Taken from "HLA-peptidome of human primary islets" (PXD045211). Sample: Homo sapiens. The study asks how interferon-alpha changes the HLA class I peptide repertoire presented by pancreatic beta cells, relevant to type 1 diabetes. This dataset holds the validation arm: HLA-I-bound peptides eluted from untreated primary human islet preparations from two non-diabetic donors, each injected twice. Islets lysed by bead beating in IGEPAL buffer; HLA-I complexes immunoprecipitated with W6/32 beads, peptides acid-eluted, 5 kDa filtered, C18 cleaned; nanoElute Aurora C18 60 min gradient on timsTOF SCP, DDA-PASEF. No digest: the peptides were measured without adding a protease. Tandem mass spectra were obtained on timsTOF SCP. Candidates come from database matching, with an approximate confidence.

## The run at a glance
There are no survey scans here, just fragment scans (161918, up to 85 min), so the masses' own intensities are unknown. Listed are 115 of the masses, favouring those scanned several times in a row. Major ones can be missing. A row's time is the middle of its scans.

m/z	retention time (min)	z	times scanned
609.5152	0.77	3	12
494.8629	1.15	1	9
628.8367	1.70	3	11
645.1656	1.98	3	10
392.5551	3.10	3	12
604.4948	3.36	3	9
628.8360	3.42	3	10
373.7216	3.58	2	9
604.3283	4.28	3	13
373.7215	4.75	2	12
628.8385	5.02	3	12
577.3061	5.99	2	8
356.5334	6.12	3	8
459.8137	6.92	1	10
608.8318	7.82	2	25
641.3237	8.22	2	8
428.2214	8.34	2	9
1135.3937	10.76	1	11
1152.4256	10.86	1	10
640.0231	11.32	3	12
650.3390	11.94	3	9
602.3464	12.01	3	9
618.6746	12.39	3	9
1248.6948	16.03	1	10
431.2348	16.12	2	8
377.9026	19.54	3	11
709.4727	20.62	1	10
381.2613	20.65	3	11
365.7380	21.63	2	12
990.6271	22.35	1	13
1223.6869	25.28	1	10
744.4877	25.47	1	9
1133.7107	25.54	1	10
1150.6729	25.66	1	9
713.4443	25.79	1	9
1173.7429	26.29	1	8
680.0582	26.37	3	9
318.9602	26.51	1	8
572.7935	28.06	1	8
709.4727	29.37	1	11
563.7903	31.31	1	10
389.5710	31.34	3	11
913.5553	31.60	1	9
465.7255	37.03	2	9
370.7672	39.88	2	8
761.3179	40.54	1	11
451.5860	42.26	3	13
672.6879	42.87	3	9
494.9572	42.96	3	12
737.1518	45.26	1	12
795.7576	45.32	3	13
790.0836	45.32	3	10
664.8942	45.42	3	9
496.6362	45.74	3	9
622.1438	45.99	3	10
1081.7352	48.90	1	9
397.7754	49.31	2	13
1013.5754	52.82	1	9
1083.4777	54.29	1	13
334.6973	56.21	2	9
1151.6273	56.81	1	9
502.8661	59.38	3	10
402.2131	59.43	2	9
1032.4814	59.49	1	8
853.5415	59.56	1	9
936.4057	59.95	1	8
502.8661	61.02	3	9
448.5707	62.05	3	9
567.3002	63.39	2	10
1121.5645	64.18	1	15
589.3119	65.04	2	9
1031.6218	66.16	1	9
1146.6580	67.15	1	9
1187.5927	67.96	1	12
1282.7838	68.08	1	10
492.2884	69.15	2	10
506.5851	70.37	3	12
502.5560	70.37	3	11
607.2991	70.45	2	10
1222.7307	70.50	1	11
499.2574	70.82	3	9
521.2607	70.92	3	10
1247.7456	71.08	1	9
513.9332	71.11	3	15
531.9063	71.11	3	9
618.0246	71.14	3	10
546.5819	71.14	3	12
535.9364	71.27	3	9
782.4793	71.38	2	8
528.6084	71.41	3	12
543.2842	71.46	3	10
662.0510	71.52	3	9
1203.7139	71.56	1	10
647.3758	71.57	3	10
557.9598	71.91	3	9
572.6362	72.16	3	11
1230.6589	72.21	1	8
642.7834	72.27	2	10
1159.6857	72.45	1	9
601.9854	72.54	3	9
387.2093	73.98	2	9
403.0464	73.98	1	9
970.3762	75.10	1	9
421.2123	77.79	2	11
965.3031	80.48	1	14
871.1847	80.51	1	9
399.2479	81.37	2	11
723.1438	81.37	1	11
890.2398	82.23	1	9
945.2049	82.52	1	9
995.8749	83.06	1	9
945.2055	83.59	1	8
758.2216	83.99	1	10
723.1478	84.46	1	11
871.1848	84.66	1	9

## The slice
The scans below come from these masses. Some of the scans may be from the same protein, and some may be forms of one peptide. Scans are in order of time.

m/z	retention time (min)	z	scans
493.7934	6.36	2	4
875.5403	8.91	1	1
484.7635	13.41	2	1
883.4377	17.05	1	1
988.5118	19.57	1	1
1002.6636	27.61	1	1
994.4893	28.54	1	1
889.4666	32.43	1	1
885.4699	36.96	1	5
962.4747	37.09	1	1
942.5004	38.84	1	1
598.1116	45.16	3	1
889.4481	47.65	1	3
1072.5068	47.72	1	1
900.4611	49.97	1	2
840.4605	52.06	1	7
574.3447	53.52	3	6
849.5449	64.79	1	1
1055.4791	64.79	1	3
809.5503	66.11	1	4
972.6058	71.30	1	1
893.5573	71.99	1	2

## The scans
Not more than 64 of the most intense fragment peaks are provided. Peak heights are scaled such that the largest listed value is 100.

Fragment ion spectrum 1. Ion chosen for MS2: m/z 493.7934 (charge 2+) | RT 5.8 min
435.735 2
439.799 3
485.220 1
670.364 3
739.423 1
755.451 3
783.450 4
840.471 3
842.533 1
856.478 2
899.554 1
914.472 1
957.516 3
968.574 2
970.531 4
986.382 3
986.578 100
Peak labels: 899.554 y9; 670.364 b7; 783.450 b8; 840.471 b9; 755.451 a8; 986.578 p
Proposed sequence: SIRQAGGIGK (prob. 90%)
From: WASH complex subunit 1 (WASHC1, A8K0Z3) (or a close relative)

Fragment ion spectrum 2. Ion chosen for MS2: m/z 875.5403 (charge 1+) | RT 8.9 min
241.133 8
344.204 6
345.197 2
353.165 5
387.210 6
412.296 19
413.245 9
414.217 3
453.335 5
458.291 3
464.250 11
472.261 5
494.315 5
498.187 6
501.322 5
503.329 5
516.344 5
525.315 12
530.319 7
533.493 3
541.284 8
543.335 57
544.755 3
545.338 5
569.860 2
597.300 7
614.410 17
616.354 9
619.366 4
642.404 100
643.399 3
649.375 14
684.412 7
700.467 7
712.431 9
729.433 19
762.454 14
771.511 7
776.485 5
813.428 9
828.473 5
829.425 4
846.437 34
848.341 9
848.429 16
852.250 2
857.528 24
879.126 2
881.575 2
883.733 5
Peak labels: 464.250 y4; 649.375 y6; 762.454 y7; 412.296 b4; 543.335 b5; 642.404 b6; 729.433 b7; 525.315 b5-H2O; 712.431 b7-NH3; 614.410 a6; 857.528 p-H2O; 643.399 b6 isotope
Proposed sequence: ILGKMVSK (prob. 99%)
From: Tumor necrosis factor alpha-induced protein 8 (TNFAIP8, O95379)

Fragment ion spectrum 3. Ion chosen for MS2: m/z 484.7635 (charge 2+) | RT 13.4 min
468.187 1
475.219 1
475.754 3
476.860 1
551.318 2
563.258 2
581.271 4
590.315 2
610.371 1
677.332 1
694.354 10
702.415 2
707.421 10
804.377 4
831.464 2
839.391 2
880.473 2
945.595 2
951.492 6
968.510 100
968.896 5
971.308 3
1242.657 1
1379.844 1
Peak labels: 702.415 y7; 831.464 y8; 468.187 b4; 581.271 b5; 694.354 b6; 563.258 b5-H2O; 677.332 b6-NH3; 475.754 p-H2O++; 968.510 p
Proposed sequence: HENSILKGA (prob. 99%)
From: Dynactin subunit 1 (DCTN1, Q14203)

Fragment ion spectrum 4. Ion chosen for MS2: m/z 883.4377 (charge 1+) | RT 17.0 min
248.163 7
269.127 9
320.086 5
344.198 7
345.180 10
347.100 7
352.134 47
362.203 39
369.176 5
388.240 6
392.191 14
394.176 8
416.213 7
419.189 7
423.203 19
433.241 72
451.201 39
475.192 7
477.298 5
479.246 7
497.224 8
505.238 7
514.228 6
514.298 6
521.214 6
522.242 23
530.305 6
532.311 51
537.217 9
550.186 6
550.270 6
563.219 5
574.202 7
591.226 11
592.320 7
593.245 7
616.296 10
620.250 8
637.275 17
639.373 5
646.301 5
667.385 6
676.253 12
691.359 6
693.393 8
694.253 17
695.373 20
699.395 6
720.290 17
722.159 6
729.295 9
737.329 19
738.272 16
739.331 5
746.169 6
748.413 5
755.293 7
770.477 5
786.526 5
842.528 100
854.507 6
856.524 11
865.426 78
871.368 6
Peak labels: 248.163 y2; 362.203 y3; 433.241 y4; 532.311 y5; 695.373 y6; 352.134 b3; 451.201 b4; 522.242 b5; 737.329 b7; 344.198 y3-H2O; 416.213 y4-NH3; 514.298 y5-H2O; 423.203 a4; 865.426 p-H2O; 394.176 MYV internal
Proposed sequence: GMYVANTK (prob. 99%)
From: E3 ubiquitin-protein ligase UBR4 (UBR4, Q5T4S7)

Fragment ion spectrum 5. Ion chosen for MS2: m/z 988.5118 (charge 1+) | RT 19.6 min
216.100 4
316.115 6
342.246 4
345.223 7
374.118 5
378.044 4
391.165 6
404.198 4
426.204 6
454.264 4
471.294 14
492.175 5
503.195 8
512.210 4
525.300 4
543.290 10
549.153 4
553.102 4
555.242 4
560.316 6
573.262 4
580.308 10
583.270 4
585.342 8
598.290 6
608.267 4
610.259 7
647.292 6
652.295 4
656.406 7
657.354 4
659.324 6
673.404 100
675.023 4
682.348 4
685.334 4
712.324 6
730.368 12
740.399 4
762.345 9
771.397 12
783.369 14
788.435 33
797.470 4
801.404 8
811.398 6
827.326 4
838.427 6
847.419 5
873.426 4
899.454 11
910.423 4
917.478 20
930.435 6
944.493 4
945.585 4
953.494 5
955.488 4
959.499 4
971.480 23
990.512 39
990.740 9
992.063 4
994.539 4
Peak labels: 345.223 y3; 560.316 y5; 673.404 y6; 788.435 y7; 917.478 y8; 316.115 b3; 899.454 b8; 543.290 y5-NH3; 771.397 y7-NH3; 783.369 b7-NH3; 971.480 p-NH3; 216.100 NT internal
Proposed sequence: AEDLNTRVA (prob. 80%) / AEDLKDRAA (prob. 20%)
From: Transmembrane emp24 domain-containing protein 7 (TMED7, Q9Y3B3), if the peptide is right

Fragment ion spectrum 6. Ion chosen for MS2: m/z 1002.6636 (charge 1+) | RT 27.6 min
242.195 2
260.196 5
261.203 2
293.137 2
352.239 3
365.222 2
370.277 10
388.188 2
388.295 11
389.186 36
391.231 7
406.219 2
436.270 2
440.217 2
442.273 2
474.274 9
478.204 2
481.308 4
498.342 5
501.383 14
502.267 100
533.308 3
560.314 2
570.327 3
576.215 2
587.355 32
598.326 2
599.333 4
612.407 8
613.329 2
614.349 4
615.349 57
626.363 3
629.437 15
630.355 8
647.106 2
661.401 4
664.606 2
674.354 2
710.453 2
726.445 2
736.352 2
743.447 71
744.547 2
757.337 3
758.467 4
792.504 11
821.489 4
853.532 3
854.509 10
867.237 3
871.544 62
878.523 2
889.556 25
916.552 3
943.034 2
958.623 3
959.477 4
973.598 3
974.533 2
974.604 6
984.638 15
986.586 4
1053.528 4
Peak labels: 260.196 y2; 388.295 y3; 501.383 y4; 629.437 y5; 792.504 y6; 889.556 y7; 502.267 b4; 615.349 b5; 743.447 b6; 871.544 b7; 370.277 y3-H2O; 612.407 y5-NH3; 598.326 b5-NH3; 853.532 b7-H2O; 854.509 b7-NH3; 474.274 a4; 587.355 a5; 984.638 p-H2O; 389.186 PYQ internal; 498.342 QIKK internal; 533.308 YQIK internal; 630.355 PYQIK internal; 758.467 PYQIKK internal; 261.203 y2 isotope
Proposed sequence: LPYQIKKI (prob. 90%)
From: E3 ubiquitin-protein ligase UBR4 (UBR4, Q5T4S7)

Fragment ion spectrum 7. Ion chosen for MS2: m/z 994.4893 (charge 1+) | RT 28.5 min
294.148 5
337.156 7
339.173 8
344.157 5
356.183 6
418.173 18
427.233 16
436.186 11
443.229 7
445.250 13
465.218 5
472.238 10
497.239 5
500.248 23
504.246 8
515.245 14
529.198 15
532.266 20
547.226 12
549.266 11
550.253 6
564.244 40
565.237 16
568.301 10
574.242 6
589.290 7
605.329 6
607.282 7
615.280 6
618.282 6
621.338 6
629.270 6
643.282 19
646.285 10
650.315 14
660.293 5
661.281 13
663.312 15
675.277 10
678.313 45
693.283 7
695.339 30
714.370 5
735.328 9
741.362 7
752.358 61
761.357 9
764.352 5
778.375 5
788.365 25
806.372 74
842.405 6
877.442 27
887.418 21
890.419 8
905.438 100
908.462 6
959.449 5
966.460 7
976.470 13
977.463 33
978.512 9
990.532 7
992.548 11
Peak labels: 532.266 y5; 589.290 y6; 752.358 y7; 550.253 b5; 678.313 b6; 806.372 b7; 905.438 b8; 427.233 y4-H2O; 515.245 y5-NH3; 735.328 y7-NH3; 660.293 b6-H2O; 661.281 b6-NH3; 788.365 b7-H2O; 887.418 b8-H2O; 650.315 a6; 778.375 a7; 877.442 a8; 976.470 p-H2O; 977.463 p-NH3; 344.157 SQQ internal; 436.186 YGSQ internal; 443.229 SQQV internal
Proposed sequence: LEYGSQQVA (prob. 99%)
From: Proteasome inhibitor PI31 subunit (PSMF1, Q92530)

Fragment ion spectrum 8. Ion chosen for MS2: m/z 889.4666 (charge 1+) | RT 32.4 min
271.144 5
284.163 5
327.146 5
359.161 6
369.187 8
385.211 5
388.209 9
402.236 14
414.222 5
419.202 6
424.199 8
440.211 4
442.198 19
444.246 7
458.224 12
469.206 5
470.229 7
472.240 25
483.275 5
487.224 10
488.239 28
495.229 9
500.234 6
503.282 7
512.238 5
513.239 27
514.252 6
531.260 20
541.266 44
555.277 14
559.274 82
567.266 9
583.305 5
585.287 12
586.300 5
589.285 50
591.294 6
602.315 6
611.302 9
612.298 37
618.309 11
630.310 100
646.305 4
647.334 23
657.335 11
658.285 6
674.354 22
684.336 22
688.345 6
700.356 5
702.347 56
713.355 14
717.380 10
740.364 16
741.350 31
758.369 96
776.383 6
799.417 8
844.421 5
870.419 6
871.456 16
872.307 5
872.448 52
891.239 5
Peak labels: 402.236 y4; 503.282 y5; 618.309 y6; 717.380 y7; 488.239 b5; 559.274 b6; 630.310 b7; 758.369 b8; 385.211 y4-NH3; 700.356 y7-NH3; 470.229 b5-H2O; 541.266 b6-H2O; 612.298 b7-H2O; 740.364 b8-H2O; 741.350 b8-NH3; 602.315 a7; 871.456 p-H2O; 271.144 AAQ internal; 359.161 DTAA internal
Proposed sequence: TAVDTAAQI (prob. 99%)
From: HLA class I histocompatibility antigen, alpha chain E (HLA-E, P13747)

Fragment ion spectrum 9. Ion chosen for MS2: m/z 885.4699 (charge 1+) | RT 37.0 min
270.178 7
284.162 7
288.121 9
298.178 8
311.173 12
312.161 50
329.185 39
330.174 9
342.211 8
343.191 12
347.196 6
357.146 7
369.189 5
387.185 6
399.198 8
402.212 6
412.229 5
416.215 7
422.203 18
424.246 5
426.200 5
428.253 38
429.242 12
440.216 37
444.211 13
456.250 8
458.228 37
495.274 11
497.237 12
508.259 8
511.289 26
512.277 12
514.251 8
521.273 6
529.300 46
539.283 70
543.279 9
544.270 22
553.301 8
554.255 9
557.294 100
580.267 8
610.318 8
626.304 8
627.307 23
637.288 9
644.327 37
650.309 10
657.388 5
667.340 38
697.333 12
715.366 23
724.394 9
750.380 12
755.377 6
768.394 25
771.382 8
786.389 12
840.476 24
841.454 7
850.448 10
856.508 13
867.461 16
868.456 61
Peak labels: 458.228 y5; 557.294 y6; 644.327 y7; 715.366 y8; 329.185 b4; 428.253 b5; 543.279 b6; 768.394 b9; 440.216 y5-H2O; 539.283 y6-H2O; 750.380 b9-H2O; 867.461 p-H2O; 868.456 p-NH3; 312.161 VDP internal
Proposed sequence: IGASVDPAGV (prob. 99%)
From: E3 ubiquitin-protein ligase UBR4 (UBR4, Q5T4S7)

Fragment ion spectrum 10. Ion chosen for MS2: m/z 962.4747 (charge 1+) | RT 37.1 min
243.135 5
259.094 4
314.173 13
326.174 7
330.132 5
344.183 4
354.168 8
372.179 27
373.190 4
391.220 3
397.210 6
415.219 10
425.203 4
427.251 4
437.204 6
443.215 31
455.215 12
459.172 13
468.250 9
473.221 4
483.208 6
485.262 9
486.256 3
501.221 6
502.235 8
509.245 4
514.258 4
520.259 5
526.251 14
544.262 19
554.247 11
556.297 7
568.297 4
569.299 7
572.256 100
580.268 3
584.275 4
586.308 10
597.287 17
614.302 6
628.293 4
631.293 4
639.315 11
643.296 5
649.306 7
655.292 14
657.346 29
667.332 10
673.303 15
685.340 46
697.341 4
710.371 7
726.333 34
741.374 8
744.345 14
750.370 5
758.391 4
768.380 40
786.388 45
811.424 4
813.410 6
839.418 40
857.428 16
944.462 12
Peak labels: 391.220 y4; 520.259 y5; 649.306 y6; 314.173 b3; 443.215 b4; 572.256 b5; 685.340 b6; 786.388 b7; 857.428 b8; 631.293 y6-H2O; 425.203 b4-H2O; 554.247 b5-H2O; 667.332 b6-H2O; 768.380 b7-H2O; 839.418 b8-H2O; 415.219 a4; 544.262 a5; 657.346 a6; 758.391 a7; 944.462 p-H2O; 243.135 EI internal; 259.094 EE internal; 326.174 ELT-H2O internal; 344.183 ELT internal; 354.168 EIE-H2O internal; 372.179 EIE internal; 473.221 EELT internal; 485.262 IEEL internal; 501.221 EIEE internal
Proposed sequence: AEIEELTAS (prob. 90%) / EEIAETLAS (prob. 10%)
From: PRELI domain containing protein 3B (PRELID3B, Q9Y3B1)

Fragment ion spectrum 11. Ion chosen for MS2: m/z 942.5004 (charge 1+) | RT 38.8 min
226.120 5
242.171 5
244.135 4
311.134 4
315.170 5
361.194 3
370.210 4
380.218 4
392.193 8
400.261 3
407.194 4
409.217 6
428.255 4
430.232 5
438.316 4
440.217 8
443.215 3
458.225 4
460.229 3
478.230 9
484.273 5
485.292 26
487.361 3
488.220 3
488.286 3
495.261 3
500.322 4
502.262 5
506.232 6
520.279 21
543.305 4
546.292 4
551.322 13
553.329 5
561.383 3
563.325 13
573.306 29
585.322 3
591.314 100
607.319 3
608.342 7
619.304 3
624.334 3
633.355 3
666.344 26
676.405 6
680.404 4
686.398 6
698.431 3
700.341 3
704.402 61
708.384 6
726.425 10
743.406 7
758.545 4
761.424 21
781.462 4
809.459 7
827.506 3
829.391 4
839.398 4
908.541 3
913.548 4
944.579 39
Peak labels: 551.322 y5; 666.344 y6; 520.279 b4; 591.314 b5; 704.402 b6; 761.424 b7; 502.262 b4-H2O; 573.306 b5-H2O; 686.398 b6-H2O; 743.406 b7-H2O; 563.325 a5; 676.405 a6; 244.135 DK internal; 315.170 DKA internal; 407.194 YDK internal; 428.255 DKAL internal; 478.230 YDKA internal
Proposed sequence: LYDKALGY (prob. 99%)
From: Tetratricopeptide repeat protein 22 (TTC22, Q5TAA0)

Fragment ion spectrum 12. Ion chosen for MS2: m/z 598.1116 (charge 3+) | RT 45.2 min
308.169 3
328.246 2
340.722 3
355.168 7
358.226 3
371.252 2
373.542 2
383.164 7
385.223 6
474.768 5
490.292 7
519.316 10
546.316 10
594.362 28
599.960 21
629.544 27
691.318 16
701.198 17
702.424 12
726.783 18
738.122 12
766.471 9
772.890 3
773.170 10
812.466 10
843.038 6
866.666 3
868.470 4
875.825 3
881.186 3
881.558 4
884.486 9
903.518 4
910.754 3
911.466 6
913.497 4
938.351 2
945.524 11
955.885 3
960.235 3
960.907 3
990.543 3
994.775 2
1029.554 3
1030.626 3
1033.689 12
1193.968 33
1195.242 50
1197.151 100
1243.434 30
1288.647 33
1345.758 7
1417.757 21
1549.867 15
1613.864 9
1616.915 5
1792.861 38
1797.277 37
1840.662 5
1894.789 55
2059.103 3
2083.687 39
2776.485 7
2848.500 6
Peak labels: none
Proposed sequence: unknown

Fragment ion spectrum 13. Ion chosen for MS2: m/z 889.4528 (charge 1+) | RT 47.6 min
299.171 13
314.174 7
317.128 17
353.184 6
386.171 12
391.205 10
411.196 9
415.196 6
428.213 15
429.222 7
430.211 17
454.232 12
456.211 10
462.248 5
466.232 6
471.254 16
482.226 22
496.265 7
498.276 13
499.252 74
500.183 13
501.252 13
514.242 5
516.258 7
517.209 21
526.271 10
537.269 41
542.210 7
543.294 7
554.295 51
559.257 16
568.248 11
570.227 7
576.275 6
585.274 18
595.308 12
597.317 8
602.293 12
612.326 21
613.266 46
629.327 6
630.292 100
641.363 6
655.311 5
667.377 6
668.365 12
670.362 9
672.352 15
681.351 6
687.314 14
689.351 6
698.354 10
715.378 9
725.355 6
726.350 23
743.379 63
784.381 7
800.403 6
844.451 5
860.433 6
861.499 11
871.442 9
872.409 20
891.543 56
Peak labels: 391.205 y4; 462.248 y5; 576.275 y6; 689.351 y7; 314.174 b3; 428.213 b4; 499.252 b5; 630.292 b6; 743.379 b7; 800.403 b8; 559.257 y6-NH3; 672.352 y7-NH3; 411.196 b4-NH3; 482.226 b5-NH3; 613.266 b6-NH3; 725.355 b7-H2O; 726.350 b7-NH3; 471.254 a5; 602.293 a6; 715.378 a7; 871.442 p-H2O; 872.409 p-NH3; 299.171 LNA internal; 317.128 NAM internal; 430.211 LNAM internal; 429.222 b4 isotope
Proposed sequence: AELNAMLGA (prob. 99%)
From: Beta-2-syntrophin (SNTB2, Q13425)

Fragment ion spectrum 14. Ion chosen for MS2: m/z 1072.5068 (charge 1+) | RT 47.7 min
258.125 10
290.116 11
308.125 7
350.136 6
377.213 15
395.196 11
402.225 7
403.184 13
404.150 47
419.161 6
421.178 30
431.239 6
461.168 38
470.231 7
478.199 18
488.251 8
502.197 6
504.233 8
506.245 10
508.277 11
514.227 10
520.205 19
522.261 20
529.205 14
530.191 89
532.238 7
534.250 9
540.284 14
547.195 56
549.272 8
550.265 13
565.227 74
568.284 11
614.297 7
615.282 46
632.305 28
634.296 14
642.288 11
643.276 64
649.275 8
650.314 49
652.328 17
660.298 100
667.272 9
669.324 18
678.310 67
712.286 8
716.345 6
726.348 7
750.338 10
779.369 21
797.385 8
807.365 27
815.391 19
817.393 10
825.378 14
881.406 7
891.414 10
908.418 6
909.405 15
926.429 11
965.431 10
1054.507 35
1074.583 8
Peak labels: 395.196 y4; 508.277 y5; 652.328 y7; 815.391 y8; 421.178 b3; 478.199 b4; 565.227 b5; 678.310 b6; 825.378 b7; 926.429 b8; 797.385 y8-H2O; 660.298 b6-H2O; 807.365 b7-H2O; 908.418 b8-H2O; 909.405 b8-NH3; 965.431 b9-H2O; 650.314 a6; 1054.507 p-H2O; 290.116 YGS-H2O internal; 308.125 YGS internal; 350.136 EYG internal
Proposed sequence: QEYGSIFTGA (prob. 99%)
From: WASH complex subunit 1 (WASHC1, A8K0Z3) (or a close relative)

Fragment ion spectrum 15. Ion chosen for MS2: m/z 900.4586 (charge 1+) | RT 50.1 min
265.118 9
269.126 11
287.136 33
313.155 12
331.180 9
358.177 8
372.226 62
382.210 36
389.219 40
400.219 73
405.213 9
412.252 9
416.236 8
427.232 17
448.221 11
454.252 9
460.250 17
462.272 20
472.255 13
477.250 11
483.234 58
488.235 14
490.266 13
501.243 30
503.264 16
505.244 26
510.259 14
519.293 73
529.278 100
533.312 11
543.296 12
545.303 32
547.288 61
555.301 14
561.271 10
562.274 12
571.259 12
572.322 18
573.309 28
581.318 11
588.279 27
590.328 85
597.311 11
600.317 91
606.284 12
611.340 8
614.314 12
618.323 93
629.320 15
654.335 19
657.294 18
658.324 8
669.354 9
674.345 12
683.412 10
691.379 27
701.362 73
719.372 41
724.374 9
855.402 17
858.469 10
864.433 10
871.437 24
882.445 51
Peak labels: 501.243 y4; 614.314 y5; 287.136 b4; 400.219 b5; 547.288 b6; 618.323 b7; 719.372 b8; 265.118 y2-H2O; 724.374 y7-H2O; 269.126 b4-H2O; 382.210 b5-H2O; 529.278 b6-H2O; 600.317 b7-H2O; 701.362 b8-H2O; 372.226 a5; 519.293 a6; 590.328 a7; 691.379 a8; 882.445 p-H2O; 389.219 AGIF internal
Proposed sequence: GTAGIFATY (prob. 95%)
From: Aquaporin-3 (AQP3, Q92482)

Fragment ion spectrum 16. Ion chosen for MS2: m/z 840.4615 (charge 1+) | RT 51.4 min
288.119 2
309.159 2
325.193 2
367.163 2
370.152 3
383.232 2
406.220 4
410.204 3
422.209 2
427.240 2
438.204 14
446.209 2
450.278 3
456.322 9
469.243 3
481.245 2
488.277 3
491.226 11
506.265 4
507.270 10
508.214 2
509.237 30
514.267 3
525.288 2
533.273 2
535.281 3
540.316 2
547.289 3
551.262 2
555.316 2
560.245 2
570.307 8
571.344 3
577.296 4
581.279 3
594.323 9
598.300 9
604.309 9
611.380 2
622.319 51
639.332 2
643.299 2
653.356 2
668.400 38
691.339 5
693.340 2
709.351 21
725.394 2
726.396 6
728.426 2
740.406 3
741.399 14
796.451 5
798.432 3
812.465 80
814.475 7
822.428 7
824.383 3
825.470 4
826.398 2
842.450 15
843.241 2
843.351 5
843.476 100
Peak labels: 571.344 y6; 668.400 y7; 367.163 b4; 438.204 b5; 509.237 b6; 622.319 b7; 709.351 b8; 491.226 b6-H2O; 604.309 b7-H2O; 691.339 b8-H2O; 410.204 a5; 481.245 a6; 594.323 a7; 822.428 p-H2O; 450.278 PPAAL internal
Proposed sequence: DGPPAALSI (prob. 99%)
From: E3 ubiquitin-protein ligase UBR4 (UBR4, Q5T4S7)

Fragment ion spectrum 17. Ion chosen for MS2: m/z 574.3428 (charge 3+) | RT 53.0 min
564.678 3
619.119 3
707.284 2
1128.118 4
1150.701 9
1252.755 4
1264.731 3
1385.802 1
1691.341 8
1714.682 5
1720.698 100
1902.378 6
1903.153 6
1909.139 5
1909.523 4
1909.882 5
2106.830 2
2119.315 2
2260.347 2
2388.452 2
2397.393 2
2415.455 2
Peak labels: none
Proposed sequence: not identified

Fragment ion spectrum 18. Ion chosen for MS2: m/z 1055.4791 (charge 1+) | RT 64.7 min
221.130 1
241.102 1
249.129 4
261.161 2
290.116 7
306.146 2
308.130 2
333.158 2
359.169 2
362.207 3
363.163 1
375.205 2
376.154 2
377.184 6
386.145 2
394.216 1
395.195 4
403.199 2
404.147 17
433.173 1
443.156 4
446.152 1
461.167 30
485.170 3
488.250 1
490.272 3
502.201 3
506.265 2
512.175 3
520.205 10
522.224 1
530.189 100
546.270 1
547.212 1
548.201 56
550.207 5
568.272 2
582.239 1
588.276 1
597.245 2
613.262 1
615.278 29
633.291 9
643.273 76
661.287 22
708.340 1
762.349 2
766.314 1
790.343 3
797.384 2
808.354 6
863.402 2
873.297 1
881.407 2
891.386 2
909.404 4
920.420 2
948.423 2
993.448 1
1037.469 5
Against scan 14, this peptide measures about 17.03 Da lighter. Recurring here: scan 14's y4. Shifted by that mass: that scan's b3 to 404.147, b4 to 461.167, b5 to 548.201, b6 to 661.287, b7 to 808.354.
Peak labels: 395.195 y4; 404.147 b3; 461.167 b4; 548.201 b5; 661.287 b6; 808.354 b7; 909.404 b8; 377.184 y4-H2O; 490.272 y5-H2O; 797.384 y8-H2O; 530.189 b5-H2O; 643.273 b6-H2O; 790.343 b7-H2O; 891.386 b8-H2O; 948.423 b9-H2O; 376.154 a3; 433.173 a4; 520.205 a5; 633.291 a6; 881.407 a8; 1037.469 p-H2O; 221.130 FT-CO internal; 249.129 FT internal; 261.161 IF internal; 290.116 YGS-H2O internal; 306.146 FTG internal; 308.130 YGS internal; 362.207 IFT internal
Proposed sequence: (pyro)-QEYGSIFTGA (prob. 99%)
From: WASH complex subunit 1 (WASHC1, A8K0Z3) (or a close relative)

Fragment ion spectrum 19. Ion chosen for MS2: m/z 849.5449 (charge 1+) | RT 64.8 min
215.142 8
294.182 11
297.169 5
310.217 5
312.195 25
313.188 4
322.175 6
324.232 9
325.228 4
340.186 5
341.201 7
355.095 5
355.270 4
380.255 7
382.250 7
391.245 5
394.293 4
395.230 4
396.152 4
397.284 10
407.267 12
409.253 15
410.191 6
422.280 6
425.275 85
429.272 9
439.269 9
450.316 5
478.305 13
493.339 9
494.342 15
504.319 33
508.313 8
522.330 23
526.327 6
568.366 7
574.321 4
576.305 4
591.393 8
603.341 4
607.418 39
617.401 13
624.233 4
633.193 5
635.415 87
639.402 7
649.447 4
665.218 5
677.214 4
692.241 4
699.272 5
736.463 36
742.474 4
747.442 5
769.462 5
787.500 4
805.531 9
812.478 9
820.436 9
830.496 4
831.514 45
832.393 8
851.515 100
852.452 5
Peak labels: 215.142 y2; 526.327 y5; 639.402 y6; 736.463 y7; 324.232 b3; 425.275 b4; 522.330 b5; 635.415 b6; 310.217 y3-H2O; 508.313 y5-H2O; 407.267 b4-H2O; 504.319 b5-H2O; 617.401 b6-H2O; 397.284 a4; 494.342 a5; 607.418 a6; 831.514 p-H2O; 294.182 PLT-H2O internal; 312.195 PLT internal
Proposed sequence: LPLTPLPV (prob. 99%)
From: TLE family member 5 (TLE5, Q08117)

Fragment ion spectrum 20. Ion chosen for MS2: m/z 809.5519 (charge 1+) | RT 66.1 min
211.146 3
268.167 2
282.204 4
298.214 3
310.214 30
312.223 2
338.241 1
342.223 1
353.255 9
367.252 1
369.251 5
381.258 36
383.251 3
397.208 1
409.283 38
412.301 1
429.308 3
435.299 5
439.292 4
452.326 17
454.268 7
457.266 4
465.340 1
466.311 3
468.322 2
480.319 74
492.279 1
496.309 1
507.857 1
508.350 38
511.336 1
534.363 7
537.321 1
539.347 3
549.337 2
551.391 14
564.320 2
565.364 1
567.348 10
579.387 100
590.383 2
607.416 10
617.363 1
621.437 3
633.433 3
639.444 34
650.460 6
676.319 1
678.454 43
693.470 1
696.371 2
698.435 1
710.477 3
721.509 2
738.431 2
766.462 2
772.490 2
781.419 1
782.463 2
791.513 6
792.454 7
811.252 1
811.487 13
Peak labels: 429.308 y4; 639.444 y6; 710.477 y7; 268.167 b3; 480.319 b5; 579.387 b6; 678.454 b7; 312.223 y3-H2O; 452.326 a5; 551.391 a6; 650.460 a7; 211.146 PI internal; 298.214 VVV internal; 310.214 PIV internal; 409.283 PIVV internal; 508.350 PIVVV internal
Proposed sequence: VAPIVVVI (prob. 99%)
From: ATP-binding cassette sub-family C member 5 (ABCC5, O15440)

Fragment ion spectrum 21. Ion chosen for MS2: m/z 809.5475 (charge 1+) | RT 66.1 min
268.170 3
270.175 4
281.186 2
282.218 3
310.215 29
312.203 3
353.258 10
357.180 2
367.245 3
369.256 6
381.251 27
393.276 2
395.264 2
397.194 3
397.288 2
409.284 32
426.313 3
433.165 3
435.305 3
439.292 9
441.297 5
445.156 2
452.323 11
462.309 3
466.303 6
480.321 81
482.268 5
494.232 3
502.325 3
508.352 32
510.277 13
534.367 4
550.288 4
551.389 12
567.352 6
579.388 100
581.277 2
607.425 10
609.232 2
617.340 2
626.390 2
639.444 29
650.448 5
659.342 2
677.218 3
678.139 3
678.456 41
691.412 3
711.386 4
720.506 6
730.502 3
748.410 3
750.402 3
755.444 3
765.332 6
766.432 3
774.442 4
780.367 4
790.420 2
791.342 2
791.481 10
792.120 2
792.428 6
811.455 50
Same precursor as scan 20 and at about the same time. The peaks in common include that scan's b3, b5, b6, b7 and y6.
Peak labels: 639.444 y6; 268.170 b3; 381.251 b4; 480.321 b5; 579.388 b6; 678.456 b7; 462.309 b5-H2O; 353.258 a4; 452.323 a5; 551.389 a6; 310.215 PIV internal; 409.284 PIVV internal; 508.352 PIVVV internal
Proposed sequence: VAPIVVVI (prob. 99%)
From: ATP-binding cassette sub-family C member 5 (ABCC5, O15440)

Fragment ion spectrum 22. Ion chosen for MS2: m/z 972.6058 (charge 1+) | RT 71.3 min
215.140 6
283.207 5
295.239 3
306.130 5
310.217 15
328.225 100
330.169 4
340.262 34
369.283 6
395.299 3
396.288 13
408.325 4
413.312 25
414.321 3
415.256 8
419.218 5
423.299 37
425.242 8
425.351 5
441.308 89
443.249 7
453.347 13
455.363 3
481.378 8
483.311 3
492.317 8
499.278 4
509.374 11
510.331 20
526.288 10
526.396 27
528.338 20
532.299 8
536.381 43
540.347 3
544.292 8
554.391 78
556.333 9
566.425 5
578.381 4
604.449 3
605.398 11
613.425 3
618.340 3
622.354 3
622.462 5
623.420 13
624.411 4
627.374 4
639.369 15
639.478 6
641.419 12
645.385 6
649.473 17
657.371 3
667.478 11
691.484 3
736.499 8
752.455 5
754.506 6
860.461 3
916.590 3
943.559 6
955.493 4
Peak labels: 306.130 y3; 419.218 y4; 532.299 y5; 645.385 y6; 215.140 b2; 328.225 b3; 441.308 b4; 554.391 b5; 667.478 b6; 754.506 b7; 627.374 y6-H2O; 423.299 b4-H2O; 536.381 b5-H2O; 649.473 b6-H2O; 736.499 b7-H2O; 413.312 a4; 526.396 a5; 639.478 a6; 330.169 LSE internal; 340.262 LLL internal; 443.249 LLSE internal; 453.347 LLLL internal; 414.321 a4 isotope
Proposed sequence: TLLLLLSEA (prob. 99%)
From: HLA class I histocompatibility antigen, alpha chain E (HLA-E, P13747)

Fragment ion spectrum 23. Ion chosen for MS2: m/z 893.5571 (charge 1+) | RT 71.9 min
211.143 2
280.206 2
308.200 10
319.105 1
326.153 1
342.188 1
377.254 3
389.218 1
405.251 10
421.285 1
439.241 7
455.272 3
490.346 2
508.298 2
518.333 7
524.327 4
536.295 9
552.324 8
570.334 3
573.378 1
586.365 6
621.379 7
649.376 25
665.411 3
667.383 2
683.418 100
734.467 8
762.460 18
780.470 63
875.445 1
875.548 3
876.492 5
Peak labels: 586.365 y5; 683.418 y6; 780.470 y7; 211.143 b2; 308.200 b3; 405.251 b4; 518.333 b5; 649.376 b6; 762.460 b7; 280.206 a3; 377.254 a4; 490.346 a5; 621.379 a6; 734.467 a7; 875.548 p-H2O; 342.188 PLM internal; 439.241 PPLM internal; 455.272 PLML internal; 536.295 PPPLM internal; 552.324 PPLML internal
Proposed sequence: LPPPLMLL (prob. 30%) / LPPPIMLI (prob. 30%) / LPPPMIIL (prob. 30%)
From: Heparanase (HPSE, Q9Y251) (or a close relative), if the peptide is right

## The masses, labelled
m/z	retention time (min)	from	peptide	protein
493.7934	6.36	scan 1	SIRQAGGIGK	WASHC1 (or a close relative)
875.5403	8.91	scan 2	ILGKMVSK	TNFAIP8
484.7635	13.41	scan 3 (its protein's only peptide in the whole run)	HENSILKGA	DCTN1 (rests on one peptide)
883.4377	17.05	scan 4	GMYVANTK	UBR4
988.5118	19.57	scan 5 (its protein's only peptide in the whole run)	AEDLNTRVA (uncertain)	TMED7, if the peptide is right (rests on one peptide)
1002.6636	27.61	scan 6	LPYQIKKI	UBR4
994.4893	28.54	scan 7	LEYGSQQVA	PSMF1
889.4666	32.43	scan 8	TAVDTAAQI	HLA-E
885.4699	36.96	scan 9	IGASVDPAGV	UBR4
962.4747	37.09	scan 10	AEIEELTAS	PRELID3B
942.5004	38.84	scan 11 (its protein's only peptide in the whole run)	LYDKALGY	TTC22 (rests on one peptide)
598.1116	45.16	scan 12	not assigned	-
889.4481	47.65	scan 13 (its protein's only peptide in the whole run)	AELNAMLGA	SNTB2 (rests on one peptide)
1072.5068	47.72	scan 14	QEYGSIFTGA	WASHC1 (or a close relative)
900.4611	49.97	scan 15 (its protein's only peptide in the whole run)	GTAGIFATY	AQP3 (rests on one peptide)
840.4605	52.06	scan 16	DGPPAALSI	UBR4
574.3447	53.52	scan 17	not assigned	-
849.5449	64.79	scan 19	LPLTPLPV	TLE5
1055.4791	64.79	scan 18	(pyro)-QEYGSIFTGA	WASHC1 (or a close relative)
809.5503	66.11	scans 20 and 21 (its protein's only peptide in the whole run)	VAPIVVVI	ABCC5 (rests on one peptide)
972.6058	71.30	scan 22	TLLLLLSEA	HLA-E
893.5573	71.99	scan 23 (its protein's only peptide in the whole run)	LPPPLMLL (only a guess)	HPSE (or a close relative), if the peptide is right (rests on one peptide)

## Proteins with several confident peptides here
- Scans 1, 14 and 18: 2 peptides of WASH complex subunit 1 (WASHC1, A8K0Z3). These scans cover residues 101-110 and 368-377 of its 465 residues. Each could also come from a close relative.
- Scans 4, 6, 9 and 16: 4 peptides of E3 ubiquitin-protein ligase UBR4 (UBR4, Q5T4S7). These scans cover residues 503-511, 2325-2332, 2405-2414 and 3167-3174 of its 5183 residues.
- Scans 8 and 22: 2 peptides of HLA class I histocompatibility antigen, alpha chain E (HLA-E, P13747). These scans cover residues 5-13 and 155-163 of its 358 residues.